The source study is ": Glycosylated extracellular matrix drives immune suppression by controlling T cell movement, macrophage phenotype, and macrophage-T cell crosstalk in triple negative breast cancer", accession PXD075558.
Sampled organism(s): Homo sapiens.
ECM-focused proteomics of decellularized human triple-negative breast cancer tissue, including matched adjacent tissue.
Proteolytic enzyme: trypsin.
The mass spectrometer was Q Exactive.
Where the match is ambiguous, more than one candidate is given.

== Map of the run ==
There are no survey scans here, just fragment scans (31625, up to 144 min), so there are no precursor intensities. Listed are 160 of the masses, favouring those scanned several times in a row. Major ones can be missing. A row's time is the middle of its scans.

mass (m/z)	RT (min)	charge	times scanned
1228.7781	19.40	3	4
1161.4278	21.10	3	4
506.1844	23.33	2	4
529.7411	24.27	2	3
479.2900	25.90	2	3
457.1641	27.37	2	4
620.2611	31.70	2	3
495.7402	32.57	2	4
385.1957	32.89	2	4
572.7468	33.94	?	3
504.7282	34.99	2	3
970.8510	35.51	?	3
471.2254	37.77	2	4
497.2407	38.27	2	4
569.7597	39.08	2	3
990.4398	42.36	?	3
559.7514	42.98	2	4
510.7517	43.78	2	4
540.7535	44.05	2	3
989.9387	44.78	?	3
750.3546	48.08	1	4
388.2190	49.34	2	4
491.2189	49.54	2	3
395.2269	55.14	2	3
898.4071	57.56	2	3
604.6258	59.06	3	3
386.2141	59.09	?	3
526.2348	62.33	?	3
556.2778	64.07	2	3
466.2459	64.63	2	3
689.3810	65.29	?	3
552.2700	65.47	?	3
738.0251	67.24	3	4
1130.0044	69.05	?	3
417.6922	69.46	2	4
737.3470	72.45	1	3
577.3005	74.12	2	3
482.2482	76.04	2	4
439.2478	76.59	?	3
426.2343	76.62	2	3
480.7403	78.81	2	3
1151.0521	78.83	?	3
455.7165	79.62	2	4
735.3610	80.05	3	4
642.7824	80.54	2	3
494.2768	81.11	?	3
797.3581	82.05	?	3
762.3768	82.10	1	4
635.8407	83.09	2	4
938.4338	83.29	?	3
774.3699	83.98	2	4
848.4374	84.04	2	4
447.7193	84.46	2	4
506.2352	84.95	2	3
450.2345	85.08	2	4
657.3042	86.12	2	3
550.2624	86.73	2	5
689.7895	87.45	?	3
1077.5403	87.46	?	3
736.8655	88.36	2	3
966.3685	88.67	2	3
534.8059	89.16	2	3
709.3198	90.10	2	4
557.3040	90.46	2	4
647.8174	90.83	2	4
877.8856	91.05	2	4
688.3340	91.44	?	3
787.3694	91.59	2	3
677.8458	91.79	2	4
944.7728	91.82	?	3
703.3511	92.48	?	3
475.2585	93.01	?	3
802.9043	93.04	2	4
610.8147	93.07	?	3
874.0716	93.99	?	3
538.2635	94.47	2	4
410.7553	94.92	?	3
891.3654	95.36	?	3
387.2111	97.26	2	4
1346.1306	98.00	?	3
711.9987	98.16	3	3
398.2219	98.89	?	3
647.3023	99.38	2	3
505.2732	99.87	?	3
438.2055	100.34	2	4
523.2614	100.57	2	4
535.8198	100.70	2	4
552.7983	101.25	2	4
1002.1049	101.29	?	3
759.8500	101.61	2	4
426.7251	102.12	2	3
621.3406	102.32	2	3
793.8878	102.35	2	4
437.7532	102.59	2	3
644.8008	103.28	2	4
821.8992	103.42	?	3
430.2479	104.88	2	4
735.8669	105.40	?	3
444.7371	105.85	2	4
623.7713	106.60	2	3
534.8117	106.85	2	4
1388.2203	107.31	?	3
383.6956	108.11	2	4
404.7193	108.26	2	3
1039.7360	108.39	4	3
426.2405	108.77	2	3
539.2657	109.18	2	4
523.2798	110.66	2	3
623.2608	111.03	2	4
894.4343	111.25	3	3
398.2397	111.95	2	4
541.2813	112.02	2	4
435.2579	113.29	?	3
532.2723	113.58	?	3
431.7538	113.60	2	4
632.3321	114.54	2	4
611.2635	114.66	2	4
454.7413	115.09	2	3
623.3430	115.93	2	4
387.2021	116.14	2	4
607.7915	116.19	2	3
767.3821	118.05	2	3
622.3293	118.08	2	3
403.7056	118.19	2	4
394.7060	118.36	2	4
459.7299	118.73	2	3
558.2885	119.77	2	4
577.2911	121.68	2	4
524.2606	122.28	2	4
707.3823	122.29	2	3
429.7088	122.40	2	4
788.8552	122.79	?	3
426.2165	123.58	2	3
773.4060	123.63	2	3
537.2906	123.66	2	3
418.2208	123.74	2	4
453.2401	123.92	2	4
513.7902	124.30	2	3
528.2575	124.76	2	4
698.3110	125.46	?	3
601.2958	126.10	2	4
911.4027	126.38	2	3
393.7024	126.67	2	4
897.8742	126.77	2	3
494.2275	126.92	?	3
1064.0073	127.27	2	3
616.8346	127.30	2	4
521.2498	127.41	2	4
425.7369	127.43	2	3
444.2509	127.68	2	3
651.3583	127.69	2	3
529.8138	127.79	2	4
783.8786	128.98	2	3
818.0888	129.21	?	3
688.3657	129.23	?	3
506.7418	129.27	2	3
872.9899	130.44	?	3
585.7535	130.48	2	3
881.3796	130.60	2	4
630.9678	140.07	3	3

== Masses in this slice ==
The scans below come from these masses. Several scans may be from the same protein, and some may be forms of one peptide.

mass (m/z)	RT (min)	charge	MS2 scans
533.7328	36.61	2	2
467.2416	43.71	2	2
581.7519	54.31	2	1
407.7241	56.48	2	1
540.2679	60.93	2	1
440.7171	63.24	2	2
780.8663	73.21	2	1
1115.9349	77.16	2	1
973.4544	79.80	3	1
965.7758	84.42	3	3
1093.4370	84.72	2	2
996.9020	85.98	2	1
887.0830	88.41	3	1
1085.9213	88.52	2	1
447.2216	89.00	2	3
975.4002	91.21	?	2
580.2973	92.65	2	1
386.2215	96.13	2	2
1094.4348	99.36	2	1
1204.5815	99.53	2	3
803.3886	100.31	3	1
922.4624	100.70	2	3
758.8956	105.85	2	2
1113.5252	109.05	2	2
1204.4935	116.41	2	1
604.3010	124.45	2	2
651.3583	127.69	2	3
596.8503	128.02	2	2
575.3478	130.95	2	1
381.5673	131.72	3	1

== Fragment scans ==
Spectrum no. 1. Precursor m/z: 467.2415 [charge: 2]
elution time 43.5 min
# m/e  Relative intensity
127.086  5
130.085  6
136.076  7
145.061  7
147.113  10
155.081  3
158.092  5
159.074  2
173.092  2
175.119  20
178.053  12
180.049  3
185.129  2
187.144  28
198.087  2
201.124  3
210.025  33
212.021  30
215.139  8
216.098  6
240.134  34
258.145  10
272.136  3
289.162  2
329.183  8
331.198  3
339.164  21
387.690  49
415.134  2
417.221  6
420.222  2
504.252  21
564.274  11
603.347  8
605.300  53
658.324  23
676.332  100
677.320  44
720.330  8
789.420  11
Proposed peptides:
- [+43.0058]-TIATSQNR (confidence 90%)
Fragment matches:
y6 676.332
y5 605.300
b2-H2O 240.134
y6-H2O 658.324
y4 504.252
y1 175.119
y7 789.420
b2 258.145
b3 329.183
b1 145.061
internal SQ 216.098
y3 417.221
y1-NH3 158.092
y2-NH3 272.136
internal AT-H2O 155.081
internal SQ-H2O 198.087
internal AT 173.092
y2 289.162
internal IA 185.129

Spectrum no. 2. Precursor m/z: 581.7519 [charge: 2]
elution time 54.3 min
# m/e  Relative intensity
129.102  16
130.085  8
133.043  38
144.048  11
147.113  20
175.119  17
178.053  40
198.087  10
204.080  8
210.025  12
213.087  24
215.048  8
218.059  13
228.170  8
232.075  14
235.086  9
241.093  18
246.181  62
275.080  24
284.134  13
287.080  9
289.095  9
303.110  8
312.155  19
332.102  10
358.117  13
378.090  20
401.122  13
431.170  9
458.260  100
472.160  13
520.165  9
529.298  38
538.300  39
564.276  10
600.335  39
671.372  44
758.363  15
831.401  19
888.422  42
Proposed peptides:
- [+43.0058]-AC[+57.0215]GC[+57.0215]AAAPDVK (confidence 90%)
Fragment matches:
y4 458.260
y2 246.181
y7 671.372
y9 888.422
y6 600.335
C(cam) immonium 133.043
y5 529.298
internal PD 213.087
b2 275.080
internal C[+57.0215]GC[+57.0215] 378.090
y1 147.113
internal PDV 312.155
y8 831.401
y1-H2O 129.102
internal C[+57.0215]A 232.075
internal C[+57.0215]G 218.059
b3 332.102
internal GC[+57.0215]A 289.095
y1-NH3 130.085
internal C[+57.0215]A-CO 204.080
y2-H2O 228.170
internal C[+57.0215]AA 303.110

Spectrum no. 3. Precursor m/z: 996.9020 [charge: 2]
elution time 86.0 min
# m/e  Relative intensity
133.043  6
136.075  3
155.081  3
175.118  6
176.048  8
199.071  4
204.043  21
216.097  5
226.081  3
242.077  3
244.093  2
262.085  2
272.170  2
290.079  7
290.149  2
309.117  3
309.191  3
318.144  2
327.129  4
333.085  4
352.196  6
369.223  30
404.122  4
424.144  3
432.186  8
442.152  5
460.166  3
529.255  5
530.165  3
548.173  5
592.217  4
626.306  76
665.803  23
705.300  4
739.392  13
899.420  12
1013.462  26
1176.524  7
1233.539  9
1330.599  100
Proposed peptides:
- [+43.0058]-C[+57.0215]ENTDPGYNC[+57.0215]LPC[+57.0215]PPR (confidence 80%)
Fragment matches:
y11 1330.599
y5 626.306
y3 369.223
y8 1013.462
y11++ 665.803
b1 204.043
y6 739.392
y7 899.420
y10 1233.539
a1 176.048
internal PGYN 432.186
y9 1176.524
y1 175.118
y3-NH3 352.196
C(cam) immonium 133.043
b4 548.173
internal NT 216.097
y4 529.255
internal PGYNC[+57.0215] 592.217
b2 333.085
internal PGYNC[+57.0215]L 705.300
internal ENTD 460.166
internal EN-H2O 226.081
b4-H2O 530.165
internal PG 155.081
Y immonium 136.075
internal PGY 318.144
internal EN 244.093
y2 272.170

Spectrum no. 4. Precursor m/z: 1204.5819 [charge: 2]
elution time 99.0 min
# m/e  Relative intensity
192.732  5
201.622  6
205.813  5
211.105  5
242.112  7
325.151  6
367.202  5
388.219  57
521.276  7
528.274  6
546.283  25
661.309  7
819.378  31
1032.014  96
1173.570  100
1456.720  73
Proposed peptides:
- GETGPP[+15.9949]GPVGSP[+15.9949]GLP[+15.9949]GAIGTDGTP[+15.9949]GAK (confidence 35%)
Fragment matches:
y13 1173.570
y16 1456.720
y4 388.219
y9 819.378
y6 546.283
y7 661.309
internal P[+15.9949]GA 242.112
y6-H2O 528.274
internal GPP[+15.9949]G 325.151
internal PP[+15.9949] 211.105

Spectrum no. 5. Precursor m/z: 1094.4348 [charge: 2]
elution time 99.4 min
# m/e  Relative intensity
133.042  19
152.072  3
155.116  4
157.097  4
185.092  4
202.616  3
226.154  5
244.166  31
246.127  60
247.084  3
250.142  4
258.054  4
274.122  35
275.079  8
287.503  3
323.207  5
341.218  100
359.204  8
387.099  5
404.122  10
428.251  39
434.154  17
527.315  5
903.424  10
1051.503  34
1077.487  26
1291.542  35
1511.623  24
Proposed peptides:
- C[+57.0215]IC[+57.0215]NEGYSGEDC[+57.0215]SEVSPPK (confidence 99%)
Fragment matches:
y3 341.218
a2 246.127
y4 428.251
y12 1291.542
b2 274.122
y2 244.166
y14 1511.623
a1 133.042
b3 434.154
y8 903.424
internal C[+57.0215]NE 404.122
internal C[+57.0215]N 275.079
y5 527.315
y2-H2O 226.154
y3-H2O 323.207
internal SP 185.092
internal SP-CO 157.097
internal C[+57.0215]N-CO 247.084

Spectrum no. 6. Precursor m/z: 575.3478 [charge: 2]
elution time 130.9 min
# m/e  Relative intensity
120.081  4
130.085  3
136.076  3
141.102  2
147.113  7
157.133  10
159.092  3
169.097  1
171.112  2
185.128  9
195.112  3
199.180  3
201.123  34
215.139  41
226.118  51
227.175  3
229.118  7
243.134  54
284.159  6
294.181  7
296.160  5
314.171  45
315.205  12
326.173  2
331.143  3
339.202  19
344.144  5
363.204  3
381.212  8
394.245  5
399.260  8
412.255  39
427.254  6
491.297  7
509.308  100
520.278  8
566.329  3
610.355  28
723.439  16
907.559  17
Proposed peptides:
- LEAIITPPPAK (confidence 99%)
Fragment matches:
y5 509.308
b2 243.134
b3 314.171
a2 215.139
y4 412.255
y2-NH3 201.123
y6 610.355
y9 907.559
y7 723.439
y3 315.205
internal AI-CO 157.133
internal AI 185.128
a4 399.260
y1 147.113
b4 427.254
b3-H2O 296.160
y4-H2O 394.245
internal II-CO 199.180
internal PPPA 363.204
y1-NH3 130.085
internal PP 195.112
internal II 227.175
internal PA-CO 141.102
internal PA 169.097

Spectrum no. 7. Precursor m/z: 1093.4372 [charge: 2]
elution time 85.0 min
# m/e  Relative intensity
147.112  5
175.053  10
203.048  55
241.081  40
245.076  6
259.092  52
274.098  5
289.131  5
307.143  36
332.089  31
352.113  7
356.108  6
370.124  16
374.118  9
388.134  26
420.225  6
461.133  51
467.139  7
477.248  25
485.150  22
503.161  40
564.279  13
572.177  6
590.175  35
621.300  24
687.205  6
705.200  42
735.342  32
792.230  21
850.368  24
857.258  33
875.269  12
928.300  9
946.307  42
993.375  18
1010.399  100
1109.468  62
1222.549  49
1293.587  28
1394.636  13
Proposed peptides:
- [+42.0106]-C[+57.0215]EEEDSTALVC[+57.0215]DNGSGLC[+57.0215]K (confidence 99%)
Fragment matches:
y9 1010.399
y10 1109.468
b1 203.048
internal EE 259.092
b3 461.133
y11 1222.549
b5 705.200
b8-H2O 946.307
internal EEED 503.161
internal EE-H2O 241.081
y2 307.143
b4 590.175
y7 735.342
b2 332.089
y12 1293.587
internal EEE 388.134
y4 477.248
y8 850.368
y6 621.300
b6 792.230
y9-NH3 993.375
internal EEE-H2O 370.124
y5 564.279
y13 1394.636
b7-H2O 875.269
a1 175.053
internal EED 374.118
y3 420.225
internal EED-H2O 356.108
internal ED 245.076
y2-H2O 289.131
y1 147.112

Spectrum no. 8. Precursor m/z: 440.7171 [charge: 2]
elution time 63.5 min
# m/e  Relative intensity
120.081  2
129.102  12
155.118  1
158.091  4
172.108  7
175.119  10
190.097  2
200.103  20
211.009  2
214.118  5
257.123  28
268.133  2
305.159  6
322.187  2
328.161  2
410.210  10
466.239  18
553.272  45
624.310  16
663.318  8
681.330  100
Proposed peptides:
- [+43.0058]-GVGASGSFR (confidence 85%)
Fragment matches:
y7 681.330
y5 553.272
b3 257.123
b2 200.103
y4 466.239
y6 624.310
y1 175.119
y7-H2O 663.318
a2 172.108
y2-NH3 305.159
y1-NH3 158.091
F immonium 120.081
y2 322.187
b4 328.161
y5-H2O++ 268.133

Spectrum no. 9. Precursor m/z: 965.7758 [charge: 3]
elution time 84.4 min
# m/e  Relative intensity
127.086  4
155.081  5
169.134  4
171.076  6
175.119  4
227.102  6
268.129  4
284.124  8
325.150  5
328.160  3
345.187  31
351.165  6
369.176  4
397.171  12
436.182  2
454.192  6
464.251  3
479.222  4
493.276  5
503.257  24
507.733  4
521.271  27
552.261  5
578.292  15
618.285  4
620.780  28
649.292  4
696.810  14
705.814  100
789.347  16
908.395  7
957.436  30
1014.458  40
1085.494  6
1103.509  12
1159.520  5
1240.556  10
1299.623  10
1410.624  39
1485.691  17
Proposed peptides:
- GP[+15.9949]PGPVGPP[+15.9949]GSNGPVGEP[+15.9949]GPEGPAGNDGTP[+15.9949]GR (confidence 35%)
- GPP[+15.9949]GPVGP[+15.9949]PGSNGPVGEP[+15.9949]GPEGPAGNDGTP[+15.9949]GR (confidence 35%)
Fragment matches (top candidate):
y15++ 705.814
y11 1014.458
y15 1410.624
y3 345.187
y10 957.436
y13++ 620.780
b6 521.271
y5 503.257
b17 1485.691
y8 789.347
b7 578.292
y15-H2O++ 696.810
internal EP[+15.9949]GP 397.171
b13 1103.509
y13 1240.556
b15 1299.623
internal GPE 284.124
internal PE 227.102
internal P[+15.9949]GPEG 454.192
b2 171.076
b13-H2O 1085.494
y25++ 1159.520
internal PG 155.081
a6 493.276
b4 325.150
y1 175.119
y11++ 507.733
y10++ 479.222
y6 618.285
b3 268.129
y14++ 649.292
internal PG-CO 127.086
internal P[+15.9949]PGPV 464.251
y3-NH3 328.160

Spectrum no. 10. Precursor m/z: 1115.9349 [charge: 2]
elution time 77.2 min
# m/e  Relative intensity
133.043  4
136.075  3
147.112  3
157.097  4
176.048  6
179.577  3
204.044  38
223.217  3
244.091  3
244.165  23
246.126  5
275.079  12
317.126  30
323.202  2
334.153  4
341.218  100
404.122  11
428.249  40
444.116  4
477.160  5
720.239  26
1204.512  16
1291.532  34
Compared with scan 5, the neutral mass is about 43.00 Da heavier. The peaks in common include scan 5's y2, y3, y4 and y12. Shifted by that mass: scan 5's b2 to 317.126, b3 to 477.160.
Proposed peptides:
- [+43.0058]-C[+57.0215]IC[+57.0215]NEGYSGEDC[+57.0215]SEVSPPK (confidence 90%)
Fragment matches:
y3 341.218
y4 428.249
b1 204.044
y12 1291.532
b2 317.126
b5 720.239
y2 244.165
y11 1204.512
internal C[+57.0215]N 275.079
internal C[+57.0215]NE 404.122
a1 176.048
b3 477.160
C(cam) immonium 133.043
y1 147.112
internal NE 244.091
Y immonium 136.075

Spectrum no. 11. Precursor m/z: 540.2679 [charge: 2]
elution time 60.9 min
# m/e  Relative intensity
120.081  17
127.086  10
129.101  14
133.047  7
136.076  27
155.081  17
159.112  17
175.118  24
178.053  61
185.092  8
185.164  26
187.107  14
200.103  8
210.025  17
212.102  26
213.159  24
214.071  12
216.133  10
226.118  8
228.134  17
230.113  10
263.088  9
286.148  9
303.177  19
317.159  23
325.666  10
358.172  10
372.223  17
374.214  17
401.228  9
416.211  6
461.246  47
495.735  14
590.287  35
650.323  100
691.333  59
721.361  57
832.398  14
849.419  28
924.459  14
Proposed peptides:
- TQQMRMQR with an M+1 precursor (confidence 95%)
Fragment matches:
y5 721.361
y6 849.419
b2-H2O 212.102
y1 175.118
y2 303.177
y6-NH3 832.398
b3 358.172
b2 230.113
y2-NH3 286.148

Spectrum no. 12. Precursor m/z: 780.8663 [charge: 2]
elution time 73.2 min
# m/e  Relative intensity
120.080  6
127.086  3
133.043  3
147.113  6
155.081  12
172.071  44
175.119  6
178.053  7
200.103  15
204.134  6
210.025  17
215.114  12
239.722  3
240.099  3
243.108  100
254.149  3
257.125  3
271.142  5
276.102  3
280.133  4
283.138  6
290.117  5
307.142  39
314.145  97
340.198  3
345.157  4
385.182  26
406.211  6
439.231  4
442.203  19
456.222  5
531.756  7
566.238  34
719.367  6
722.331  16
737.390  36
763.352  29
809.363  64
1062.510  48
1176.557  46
Proposed peptides:
- [+43.0058]-AGAAAGGPGVSGVC[+57.0215]VC[+57.0215]K (confidence 90%)
Fragment matches:
b3 243.108
b4 314.145
y7 809.363
y10 1062.510
y12 1176.557
b2 172.071
y2 307.142
y4 566.238
b5 385.182
b6 442.203
y6 722.331
internal GAA 200.103
internal GP 155.081
a3 215.114
y10++ 531.756
y1 147.113
y3 406.211
internal AGGP 283.138
internal GAAA 271.142
y2-NH3 290.117
internal GP-CO 127.086
internal AAGG 257.125
C(cam) immonium 133.043
internal PGV 254.149

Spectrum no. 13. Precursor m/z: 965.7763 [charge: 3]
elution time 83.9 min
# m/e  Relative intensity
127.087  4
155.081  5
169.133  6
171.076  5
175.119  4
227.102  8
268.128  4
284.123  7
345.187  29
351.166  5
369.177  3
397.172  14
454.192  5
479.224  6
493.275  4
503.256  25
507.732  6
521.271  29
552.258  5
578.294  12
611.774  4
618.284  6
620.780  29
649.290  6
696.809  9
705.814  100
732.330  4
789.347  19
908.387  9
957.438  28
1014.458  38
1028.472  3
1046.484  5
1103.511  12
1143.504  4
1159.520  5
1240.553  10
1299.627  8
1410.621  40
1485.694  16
Proposed peptides:
- GPP[+15.9949]GPVGPP[+15.9949]GSNGPVGEP[+15.9949]GPEGPAGNDGTP[+15.9949]GR (confidence 70%)
Fragment matches:
y15++ 705.814
y15 1410.621
y11 1014.458
y13++ 620.780
y3 345.187
b6 521.271
y10 957.438
y5 503.256
y8 789.347
b17 1485.694
internal EP[+15.9949]GP 397.172
b13 1103.511
b7 578.294
y13 1240.553
y15-H2O++ 696.809
b15 1299.627
internal PE 227.102
internal GPE 284.123
y14++ 649.290
y11++ 507.732
y10++ 479.224
y6 618.284
b12 1046.484
internal P[+15.9949]GPEG 454.192
internal P[+15.9949]G 171.076
y25++ 1159.520
b2 155.081
b3 268.128
y12 1143.504
y13-H2O++ 611.774
y1 175.119
y7 732.330
a6 493.275
a2 127.087
b12-H2O 1028.472

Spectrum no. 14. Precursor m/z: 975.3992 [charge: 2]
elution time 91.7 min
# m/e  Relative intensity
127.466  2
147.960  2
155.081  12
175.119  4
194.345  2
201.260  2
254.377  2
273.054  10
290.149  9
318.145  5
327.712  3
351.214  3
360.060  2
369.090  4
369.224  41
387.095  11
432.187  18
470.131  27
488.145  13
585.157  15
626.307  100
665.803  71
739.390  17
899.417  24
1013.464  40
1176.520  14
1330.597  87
Proposed peptides:
- C[+57.0215]ENTDPGYNC[+57.0215]LPC[+57.0215]PPR (confidence 99%)
Fragment matches:
y5 626.307
y11 1330.597
y11++ 665.803
y3 369.224
y8 1013.464
y7 899.417
internal PGYN 432.187
y6 739.390
y9 1176.520
b4-NH3 488.145
internal PG 155.081
b3-NH3 387.095
internal PGY 318.145
y1 175.119
y3-H2O 351.214

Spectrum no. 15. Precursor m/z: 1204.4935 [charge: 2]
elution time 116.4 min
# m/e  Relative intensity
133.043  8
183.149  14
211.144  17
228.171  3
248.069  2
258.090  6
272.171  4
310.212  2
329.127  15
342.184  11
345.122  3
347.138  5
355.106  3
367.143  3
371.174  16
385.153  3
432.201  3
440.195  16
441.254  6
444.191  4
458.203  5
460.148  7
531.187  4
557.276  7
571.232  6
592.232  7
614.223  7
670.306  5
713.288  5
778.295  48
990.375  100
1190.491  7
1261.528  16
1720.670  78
Proposed peptides:
- VSC[+57.0215]PIMPC[+57.0215]SN[+0.9840]ATVPDGEC[+57.0215]C[+57.0215]PR (confidence 90%)
Fragment matches:
y8 990.375
y15 1720.670
y6 778.295
internal PI 211.144
y11 1261.528
internal C[+57.0215]PI 371.174
b3-H2O 329.127
internal PI-CO 183.149
internal PIM 342.184
C(cam) immonium 133.043
y10 1190.491
b5 557.276
y4 592.232
internal PC[+57.0215]SN[+0.9840] 460.148
internal C[+57.0215]P 258.090
internal SC[+57.0215]PI 458.203
b6-H2O 670.306
b3 347.138
internal PC[+57.0215]SN[+0.9840]A 531.187
y2 272.171
b4 444.191
internal SC[+57.0215]P 345.122
y3 432.201
internal SC[+57.0215] 248.069

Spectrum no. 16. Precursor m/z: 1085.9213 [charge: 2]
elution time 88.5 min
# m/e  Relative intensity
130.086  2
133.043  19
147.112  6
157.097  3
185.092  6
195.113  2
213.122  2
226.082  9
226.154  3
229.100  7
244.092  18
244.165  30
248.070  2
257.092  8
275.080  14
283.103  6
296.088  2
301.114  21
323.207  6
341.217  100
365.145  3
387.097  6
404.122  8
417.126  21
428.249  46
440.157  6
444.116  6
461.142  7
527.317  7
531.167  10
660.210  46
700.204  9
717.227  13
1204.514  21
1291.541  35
Against scan 5, this peptide measures about 17.03 Da lighter. The peaks in common include scan 5's y2, y3, y4, y5 and y12. Moved by the same mass: scan 5's b2 to 257.092, b3 to 417.126.
Proposed peptides:
- C[+39.9949]IC[+57.0215]NEGYSGEDC[+57.0215]SEVSPPK (confidence 75%)
Fragment matches:
y3 341.217
y4 428.249
b5 660.210
y12 1291.541
y2 244.165
internal NEG 301.114
y11 1204.514
b3 417.126
C(cam) immonium 133.043
internal NE 244.092
internal C[+57.0215]N 275.080
b6 717.227
b4 531.167
b6-NH3 700.204
internal NE-H2O 226.082
b2 257.092
internal C[+57.0215]NE 404.122
a2 229.100
internal C[+57.0215]NEG 461.142
y5 527.317
internal NEG-H2O 283.103
internal SP 185.092
y1 147.112
y3-H2O 323.207
y2-H2O 226.154
internal GYSG 365.145
internal SP-CO 157.097
y1-NH3 130.086
internal PP 195.113
internal C[+57.0215]S 248.070

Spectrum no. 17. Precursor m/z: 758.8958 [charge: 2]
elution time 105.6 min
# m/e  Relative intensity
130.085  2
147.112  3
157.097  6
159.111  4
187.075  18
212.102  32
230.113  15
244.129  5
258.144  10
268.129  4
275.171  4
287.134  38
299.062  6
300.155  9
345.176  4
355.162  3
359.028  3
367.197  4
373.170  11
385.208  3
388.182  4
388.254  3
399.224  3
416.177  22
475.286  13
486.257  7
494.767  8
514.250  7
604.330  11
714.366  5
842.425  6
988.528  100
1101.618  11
Proposed peptides:
- [+43.0058]-SVGELPSTVESLQK (confidence 90%)
Fragment matches:
y9 988.528
b3 287.134
b2-H2O 212.102
b4 416.177
b2 230.113
y4 475.286
y5 604.330
y10 1101.618
y2-NH3 258.144
internal GEL 300.155
y9++ 494.767
internal PSTVE 514.250
y9-NH3++ 486.257
internal VG 157.097
a4 388.182
y2 275.171
y3 388.254
internal PSTV 385.208
internal VGEL 399.224
y1 147.112
y1-NH3 130.085

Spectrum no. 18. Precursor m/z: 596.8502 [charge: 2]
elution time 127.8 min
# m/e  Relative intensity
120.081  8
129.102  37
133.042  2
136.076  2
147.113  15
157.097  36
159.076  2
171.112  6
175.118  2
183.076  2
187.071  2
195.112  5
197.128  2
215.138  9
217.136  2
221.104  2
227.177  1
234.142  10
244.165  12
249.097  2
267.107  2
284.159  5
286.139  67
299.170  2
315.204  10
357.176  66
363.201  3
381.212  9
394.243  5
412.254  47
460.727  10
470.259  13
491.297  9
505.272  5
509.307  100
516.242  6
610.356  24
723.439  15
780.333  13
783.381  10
Compared with scan 6, this peptide measures about 43.00 Da heavier. Shared peaks include scan 6's y1, y3, y4, y5, y6 and y7. Moved by the same mass: scan 6's b2 to 286.139, b3 to 357.176, b4 to 470.259.
Proposed peptides:
- [+43.0058]-LEAIITPPPAK (confidence 90%)
Fragment matches:
y5 509.307
b2 286.139
b3 357.176
y4 412.254
a1 129.102
b1 157.097
y6 610.356
y1 147.113
y7 723.439
b4 470.259
y3 315.204
internal IT 215.138
y4-H2O 394.243
internal PP 195.112
internal PPPA 363.201
internal IT-H2O 197.128
internal II 227.177

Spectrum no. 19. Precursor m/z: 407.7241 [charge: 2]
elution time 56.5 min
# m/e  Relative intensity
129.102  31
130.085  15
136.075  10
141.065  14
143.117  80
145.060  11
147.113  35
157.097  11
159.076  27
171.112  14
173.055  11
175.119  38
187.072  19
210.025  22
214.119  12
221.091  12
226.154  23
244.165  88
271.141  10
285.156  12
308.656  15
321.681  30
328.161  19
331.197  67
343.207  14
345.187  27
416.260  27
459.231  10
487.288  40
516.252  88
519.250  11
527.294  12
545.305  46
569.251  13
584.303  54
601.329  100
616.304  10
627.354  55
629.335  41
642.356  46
Proposed peptides:
- [+43.0058]-GINGVSPK (confidence 85%)
Fragment matches:
y6 601.329
y2 244.165
y3 331.197
y6-NH3 584.303
y5 487.288
y1 147.113
y1-H2O 129.102
y2-H2O 226.154
b3 328.161
y1-NH3 130.085
internal ING 285.156
b2 214.119
internal NGV 271.141

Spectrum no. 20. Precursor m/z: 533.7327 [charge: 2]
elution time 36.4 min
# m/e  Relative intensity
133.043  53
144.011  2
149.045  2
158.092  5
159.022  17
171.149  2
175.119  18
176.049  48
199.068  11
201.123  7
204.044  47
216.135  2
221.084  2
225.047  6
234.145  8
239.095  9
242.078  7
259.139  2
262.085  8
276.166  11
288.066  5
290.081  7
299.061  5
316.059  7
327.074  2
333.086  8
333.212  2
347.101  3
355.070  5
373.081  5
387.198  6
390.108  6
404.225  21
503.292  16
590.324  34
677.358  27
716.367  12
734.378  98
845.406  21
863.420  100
Proposed peptides:
- [+43.0058]-C[+57.0215]EGSSVQTR (confidence 90%)
Fragment matches:
y8 863.420
y7 734.378
C(cam) immonium 133.043
a1 176.049
b1 204.044
y5 590.324
y6 677.358
y8-H2O 845.406
y3 404.225
y1 175.119
y4 503.292
y7-H2O 716.367
y2 276.166
b2 333.086
b3 390.108
y3-NH3 387.198
y1-NH3 158.092
y2-NH3 259.139

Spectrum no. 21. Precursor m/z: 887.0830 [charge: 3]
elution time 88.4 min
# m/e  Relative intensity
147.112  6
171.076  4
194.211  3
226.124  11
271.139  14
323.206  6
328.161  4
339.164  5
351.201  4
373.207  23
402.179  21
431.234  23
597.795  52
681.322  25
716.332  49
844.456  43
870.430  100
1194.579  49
Proposed peptides:
- GDP[+15.9949]GPAGLP[+15.9949]GSQGAP[+15.9949]GTPGPVGAP[+15.9949]GDAGQR (confidence 35%)
Fragment matches:
y13++ 597.795
y13 1194.579
y7 716.332
b8 681.322
y4 431.234
internal P[+15.9949]GPA 339.164
internal PGPV 351.201
internal P[+15.9949]G 171.076

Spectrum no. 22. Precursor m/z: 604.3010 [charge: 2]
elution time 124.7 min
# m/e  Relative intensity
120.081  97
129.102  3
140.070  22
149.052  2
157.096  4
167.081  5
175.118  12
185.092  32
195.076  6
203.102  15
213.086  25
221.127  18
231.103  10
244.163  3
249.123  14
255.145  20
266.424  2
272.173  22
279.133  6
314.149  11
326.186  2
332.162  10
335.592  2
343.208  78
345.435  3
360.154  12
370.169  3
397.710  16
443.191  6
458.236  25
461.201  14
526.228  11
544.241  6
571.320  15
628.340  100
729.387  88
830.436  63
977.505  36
Proposed peptides:
- ETFTTGLDAPR (confidence 99%)
Fragment matches:
y6 628.340
F immonium 120.081
y7 729.387
y3 343.208
y8 830.436
y9 977.505
b2-H2O 213.086
y4 458.236
y2 272.173
y2-NH3 255.145
internal TF-CO 221.127
a2 203.102
y5 571.320
internal TF 249.123
b4-H2O 461.201
b3-H2O 360.154
y1 175.118

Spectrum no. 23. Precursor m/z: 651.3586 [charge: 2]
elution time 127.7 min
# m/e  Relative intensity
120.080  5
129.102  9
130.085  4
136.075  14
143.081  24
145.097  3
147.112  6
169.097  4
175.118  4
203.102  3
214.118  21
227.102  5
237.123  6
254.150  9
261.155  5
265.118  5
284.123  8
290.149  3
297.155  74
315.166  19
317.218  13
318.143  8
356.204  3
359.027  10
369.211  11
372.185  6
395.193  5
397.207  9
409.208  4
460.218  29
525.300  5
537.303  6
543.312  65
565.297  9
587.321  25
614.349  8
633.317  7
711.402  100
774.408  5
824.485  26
Proposed peptides:
- [+43.0058]-VATYLPAPEGLK (confidence 90%)
Fragment matches:
y7 711.402
b3-H2O 297.155
y5 543.312
b4-H2O 460.218
y8 824.485
b1 143.081
b2 214.118
b3 315.166
Y immonium 136.075
y3 317.218
internal PEGL 397.207
internal PAPEGL 565.297
y1-H2O 129.102
y6 614.349
internal PEG 284.123
internal TY-CO 237.123
y1 147.112
internal PAPE 395.193
internal TY 265.118
internal PE 227.102
y5-H2O 525.300
internal PA 169.097
y1-NH3 130.085
y7++ 356.204

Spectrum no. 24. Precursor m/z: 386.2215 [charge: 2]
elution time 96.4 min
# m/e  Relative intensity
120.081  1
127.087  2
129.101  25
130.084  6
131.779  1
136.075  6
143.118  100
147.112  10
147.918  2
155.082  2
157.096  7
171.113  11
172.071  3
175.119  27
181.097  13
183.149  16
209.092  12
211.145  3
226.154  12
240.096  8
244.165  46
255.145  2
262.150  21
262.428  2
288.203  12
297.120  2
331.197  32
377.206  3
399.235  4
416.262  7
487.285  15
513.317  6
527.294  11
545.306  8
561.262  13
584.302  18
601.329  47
Relative to scan 19, this peptide measures about 43.01 Da lighter. Shared peaks include that scan's y1, y2, y3, y5 and y6. Shifted by that mass: that scan's b2 to 171.113.
Proposed peptides:
- GINGVSPK (confidence 98%)
Fragment matches:
a2 143.118
y6 601.329
y2 244.165
y3 331.197
y1-H2O 129.101
y6-NH3 584.302
y5 487.285
y2-H2O 226.154
b2 171.113
y1 147.112
internal GV 157.096
y1-NH3 130.084
internal NG 172.071

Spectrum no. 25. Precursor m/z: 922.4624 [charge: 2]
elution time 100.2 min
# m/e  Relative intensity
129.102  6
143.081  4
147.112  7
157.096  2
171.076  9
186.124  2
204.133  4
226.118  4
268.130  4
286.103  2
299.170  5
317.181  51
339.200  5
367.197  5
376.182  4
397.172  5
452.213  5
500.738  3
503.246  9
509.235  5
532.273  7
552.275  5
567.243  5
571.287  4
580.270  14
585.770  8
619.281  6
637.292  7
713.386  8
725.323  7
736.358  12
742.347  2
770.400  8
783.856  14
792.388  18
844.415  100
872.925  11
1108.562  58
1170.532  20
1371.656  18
Proposed peptides:
- VGPP[+15.9949]GP[+15.9949]AGAP[+15.9949]GPAGPLGEP[+15.9949]GK (confidence 55%)
- VGP[+15.9949]P[+15.9949]GPAGAP[+15.9949]GPAGPLGEP[+15.9949]GK (confidence 15%)
Fragment matches (top candidate):
y19++ 844.415
y12 1108.562
y3 317.181
b9 736.358
y20++ 872.925
y5 503.246
internal P[+15.9949]G 171.076
y8 770.400
y7 713.386
y1 147.112
a2 129.102
internal PP[+15.9949]GP[+15.9949]AG 509.235
y3-H2O 299.170
a4 339.200
internal PP[+15.9949]GP[+15.9949]A 452.213
b4 367.197
internal GPP[+15.9949] 268.130
internal GPA 226.118
y2 204.133
internal P[+15.9949]G-CO 143.081
y2-H2O 186.124
b2 157.096

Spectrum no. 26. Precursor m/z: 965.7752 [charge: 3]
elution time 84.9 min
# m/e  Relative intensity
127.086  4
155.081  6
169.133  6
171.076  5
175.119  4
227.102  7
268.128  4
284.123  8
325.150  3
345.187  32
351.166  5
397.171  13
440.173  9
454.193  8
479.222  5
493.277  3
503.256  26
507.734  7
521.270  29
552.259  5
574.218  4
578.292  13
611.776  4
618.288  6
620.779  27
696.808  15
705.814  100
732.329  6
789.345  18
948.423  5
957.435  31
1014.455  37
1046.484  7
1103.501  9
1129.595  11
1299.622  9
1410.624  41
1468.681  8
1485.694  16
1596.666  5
Proposed peptides:
- GPP[+15.9949]GPVGPP[+15.9949]GSNGPVGEP[+15.9949]GPEGPAGNDGTP[+15.9949]GR (confidence 70%)
Fragment matches:
y15++ 705.814
y15 1410.624
y11 1014.455
y3 345.187
y10 957.435
b6 521.270
y13++ 620.779
y5 503.256
y8 789.345
b17 1485.694
y15-H2O++ 696.808
internal EP[+15.9949]GP 397.171
b7 578.292
b15 1299.622
b13 1103.501
internal GPE 284.123
b17-NH3 1468.681
internal P[+15.9949]GPEG 454.193
internal PE 227.102
y11++ 507.734
b12 1046.484
y6 618.288
b2 155.081
y7 732.329
y10++ 479.222
internal P[+15.9949]G 171.076
y13-H2O++ 611.776
b3 268.128
a2 127.086
y1 175.119
b4 325.150
a6 493.277

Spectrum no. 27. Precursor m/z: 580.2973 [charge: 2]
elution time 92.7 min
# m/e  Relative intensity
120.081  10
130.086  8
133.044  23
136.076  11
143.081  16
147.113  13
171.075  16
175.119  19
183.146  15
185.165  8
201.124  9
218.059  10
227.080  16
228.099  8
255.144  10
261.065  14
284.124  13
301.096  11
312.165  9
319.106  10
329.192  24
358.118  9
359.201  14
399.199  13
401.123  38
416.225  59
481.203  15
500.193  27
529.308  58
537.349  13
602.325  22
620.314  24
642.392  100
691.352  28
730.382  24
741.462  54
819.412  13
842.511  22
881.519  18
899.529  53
Proposed peptides:
- [+43.0058]-GC[+57.0215]GTVLLSGPR (confidence 90%)
Fragment matches:
y6 642.392
y4 416.225
y5 529.308
y7 741.462
y9 899.529
b4-H2O 401.123
b5-H2O 500.193
y3 329.192
C(cam) immonium 133.044
y8 842.511
y1 175.119
y9-H2O 881.519
b2 261.065
y4-NH3 399.199
internal C[+57.0215]GT-H2O 301.096
internal C[+57.0215]GT 319.106
y2-NH3 255.144
internal C[+57.0215]G 218.059
y3-NH3 312.165
internal TV 201.124

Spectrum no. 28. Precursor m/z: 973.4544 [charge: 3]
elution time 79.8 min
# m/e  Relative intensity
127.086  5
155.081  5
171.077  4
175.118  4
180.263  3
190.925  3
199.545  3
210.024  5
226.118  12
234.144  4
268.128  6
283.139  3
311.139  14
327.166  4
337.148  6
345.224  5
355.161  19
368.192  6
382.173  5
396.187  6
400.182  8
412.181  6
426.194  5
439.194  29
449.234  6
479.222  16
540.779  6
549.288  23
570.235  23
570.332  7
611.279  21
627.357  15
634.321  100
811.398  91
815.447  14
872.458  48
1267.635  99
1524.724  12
Proposed peptides:
- GPTGSP[+15.9949]GTSGPP[+15.9949]GSAGPP[+15.9949]GSP[+15.9949]GPQGSTGPQGIR (confidence 35%)
Fragment matches:
y13++ 634.321
y13 1267.635
y17++ 811.398
y9 872.458
y11++ 549.288
internal SGPP[+15.9949] 355.161
y6 627.357
y16 1524.724
internal PQ 226.118
b5 400.182
y5 570.332
internal GPP[+15.9949] 268.128
y11-NH3++ 540.779
internal P[+15.9949]GPQ 396.187
b2 155.081
internal PP[+15.9949]GSA 426.194
y3 345.224
a2 127.086
b5-H2O 382.173
y1 175.118
internal P[+15.9949]G 171.077
internal GPQ 283.139

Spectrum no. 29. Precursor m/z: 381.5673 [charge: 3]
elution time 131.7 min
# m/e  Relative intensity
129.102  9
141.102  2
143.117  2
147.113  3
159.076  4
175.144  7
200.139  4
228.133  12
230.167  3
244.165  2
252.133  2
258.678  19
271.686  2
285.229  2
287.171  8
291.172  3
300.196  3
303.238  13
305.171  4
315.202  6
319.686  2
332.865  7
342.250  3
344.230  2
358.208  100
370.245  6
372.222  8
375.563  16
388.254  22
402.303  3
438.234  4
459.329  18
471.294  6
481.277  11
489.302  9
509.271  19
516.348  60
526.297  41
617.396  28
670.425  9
Proposed peptides: not identified

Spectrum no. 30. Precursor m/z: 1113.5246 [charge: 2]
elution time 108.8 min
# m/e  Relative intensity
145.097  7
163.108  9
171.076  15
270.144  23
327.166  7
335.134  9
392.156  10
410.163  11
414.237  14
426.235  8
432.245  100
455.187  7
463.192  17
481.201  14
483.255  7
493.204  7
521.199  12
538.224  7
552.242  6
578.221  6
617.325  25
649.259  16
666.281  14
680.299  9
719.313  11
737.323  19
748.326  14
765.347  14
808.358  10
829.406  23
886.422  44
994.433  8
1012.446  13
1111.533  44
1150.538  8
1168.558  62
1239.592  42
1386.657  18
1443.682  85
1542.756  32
Proposed peptides: unknown

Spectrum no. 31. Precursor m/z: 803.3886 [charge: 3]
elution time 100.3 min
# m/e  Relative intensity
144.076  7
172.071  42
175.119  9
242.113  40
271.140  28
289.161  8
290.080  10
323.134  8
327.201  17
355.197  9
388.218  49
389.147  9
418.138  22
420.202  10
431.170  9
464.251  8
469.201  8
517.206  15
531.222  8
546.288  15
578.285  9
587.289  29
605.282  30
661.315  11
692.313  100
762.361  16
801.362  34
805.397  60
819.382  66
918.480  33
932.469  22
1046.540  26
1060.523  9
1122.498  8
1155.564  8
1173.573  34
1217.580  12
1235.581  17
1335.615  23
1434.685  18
Proposed peptides:
- GETGPP[+15.9949]GPVGSP[+15.9949]GLP[+15.9949]GAIGTDGTP[+15.9949]GAK (confidence 30%)
Fragment matches:
y9 819.382
y4 388.218
internal P[+15.9949]GA 242.113
y13 1173.573
y13++ 587.289
y10 932.469
b14 1235.581
y8 762.361
y6 546.288
b14-H2O 1217.580
y7 661.315
y13-H2O++ 578.285
internal LP[+15.9949]GA 355.197
y12 1060.523
b13 1122.498
y13-H2O 1155.564
internal PP[+15.9949]GPV 464.251

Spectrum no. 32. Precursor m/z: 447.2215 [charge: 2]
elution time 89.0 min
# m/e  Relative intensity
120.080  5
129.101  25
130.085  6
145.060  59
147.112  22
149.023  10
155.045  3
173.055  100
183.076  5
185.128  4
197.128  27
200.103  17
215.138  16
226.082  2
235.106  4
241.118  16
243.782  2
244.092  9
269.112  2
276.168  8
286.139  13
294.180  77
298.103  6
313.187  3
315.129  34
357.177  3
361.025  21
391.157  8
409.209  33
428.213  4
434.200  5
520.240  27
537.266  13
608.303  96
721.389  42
Proposed peptides:
- [+43.0058]-EIAQDFK (confidence 90%)
Fragment matches:
b1 173.055
y5 608.303
y2 294.180
a1 145.060
y6 721.389
internal AQD 315.129
y3 409.209
y4-NH3 520.240
y1-H2O 129.101
y1 147.112
internal AQ 200.103
y4 537.266
b2 286.139
internal QD 244.092
y2-H2O 276.168
internal QDF 391.157
y1-NH3 130.085
F immonium 120.080
internal IAQD 428.213
internal IA 185.128
internal IAQ 313.187
b3 357.177

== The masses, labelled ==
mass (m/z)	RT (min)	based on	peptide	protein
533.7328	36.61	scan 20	[+43.0058]-C[+57.0215]EGSSVQTR	THBS1
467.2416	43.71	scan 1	[+43.0058]-TIATSQNR	PHB2
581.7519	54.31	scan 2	[+43.0058]-AC[+57.0215]GC[+57.0215]AAAPDVK	TNC
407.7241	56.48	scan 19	[+43.0058]-GINGVSPK	RPL7
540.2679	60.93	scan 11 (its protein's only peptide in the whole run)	TQQMRMQR with an M+1 precursor	POLRMT (rests on one peptide)
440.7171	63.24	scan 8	[+43.0058]-GVGASGSFR	H1-0
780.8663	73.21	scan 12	[+43.0058]-AGAAAGGPGVSGVC[+57.0215]VC[+57.0215]K	IGFBP7
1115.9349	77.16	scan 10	[+43.0058]-C[+57.0215]IC[+57.0215]NEGYSGEDC[+57.0215]SEVSPPK	TNC
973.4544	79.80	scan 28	GPTGSP[+15.9949]GTSGPP[+15.9949]GSAGPP[+15.9949]GSP[+15.9949]GPQGSTGPQGIR (only a guess)	COL5A2, if the peptide is right
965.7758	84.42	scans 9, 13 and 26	GPP[+15.9949]GPVGPP[+15.9949]GSNGPVGEP[+15.9949]GPEGPAGNDGTP[+15.9949]GR (uncertain)	COL5A2, if the peptide is right
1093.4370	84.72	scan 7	[+42.0106]-C[+57.0215]EEEDSTALVC[+57.0215]DNGSGLC[+57.0215]K	ACTA2
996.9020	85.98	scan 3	[+43.0058]-C[+57.0215]ENTDPGYNC[+57.0215]LPC[+57.0215]PPR (uncertain)	THBS1, if the peptide is right
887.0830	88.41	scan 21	GDP[+15.9949]GPAGLP[+15.9949]GSQGAP[+15.9949]GTPGPVGAP[+15.9949]GDAGQR (only a guess)	COL5A2, if the peptide is right
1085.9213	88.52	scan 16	C[+39.9949]IC[+57.0215]NEGYSGEDC[+57.0215]SEVSPPK (uncertain)	TNC, if the peptide is right
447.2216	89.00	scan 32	[+43.0058]-EIAQDFK	H3-3A (or a close relative)
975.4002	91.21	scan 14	C[+57.0215]ENTDPGYNC[+57.0215]LPC[+57.0215]PPR	THBS1
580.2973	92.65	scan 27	[+43.0058]-GC[+57.0215]GTVLLSGPR	RPL18
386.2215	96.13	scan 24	GINGVSPK	RPL7
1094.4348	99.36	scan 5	C[+57.0215]IC[+57.0215]NEGYSGEDC[+57.0215]SEVSPPK	TNC
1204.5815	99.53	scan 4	GETGPP[+15.9949]GPVGSP[+15.9949]GLP[+15.9949]GAIGTDGTP[+15.9949]GAK (only a guess)	COL5A2, if the peptide is right
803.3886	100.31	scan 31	GETGPP[+15.9949]GPVGSP[+15.9949]GLP[+15.9949]GAIGTDGTP[+15.9949]GAK (only a guess)	COL5A2, if the peptide is right
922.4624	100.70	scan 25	VGPP[+15.9949]GP[+15.9949]AGAP[+15.9949]GPAGPLGEP[+15.9949]GK (uncertain)	COL5A2, if the peptide is right
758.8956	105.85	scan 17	[+43.0058]-SVGELPSTVESLQK	CKAP4
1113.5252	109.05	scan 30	unknown	-
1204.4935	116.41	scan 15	VSC[+57.0215]PIMPC[+57.0215]SN[+0.9840]ATVPDGEC[+57.0215]C[+57.0215]PR	THBS1
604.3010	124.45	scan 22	ETFTTGLDAPR	TNC
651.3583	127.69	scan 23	[+43.0058]-VATYLPAPEGLK	TNC
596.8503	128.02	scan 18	[+43.0058]-LEAIITPPPAK	MACROH2A1
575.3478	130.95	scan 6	LEAIITPPPAK	MACROH2A1
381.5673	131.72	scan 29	unknown	-

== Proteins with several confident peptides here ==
- Scans 2, 5, 10, 22 and 23: 4 peptides of Tenascin (TNC, P24821). These scans cover residues 110-120, 609-627, 708-719 and 887-897 of its 2201 residues. Scan 16 may belong here too.
- Scans 14, 15 and 20: 3 peptides of Thrombospondin-1 (THBS1, P07996). These scans cover residues 351-371, 413-421 and 608-623 of its 1170 residues. Scan 3 may belong here too.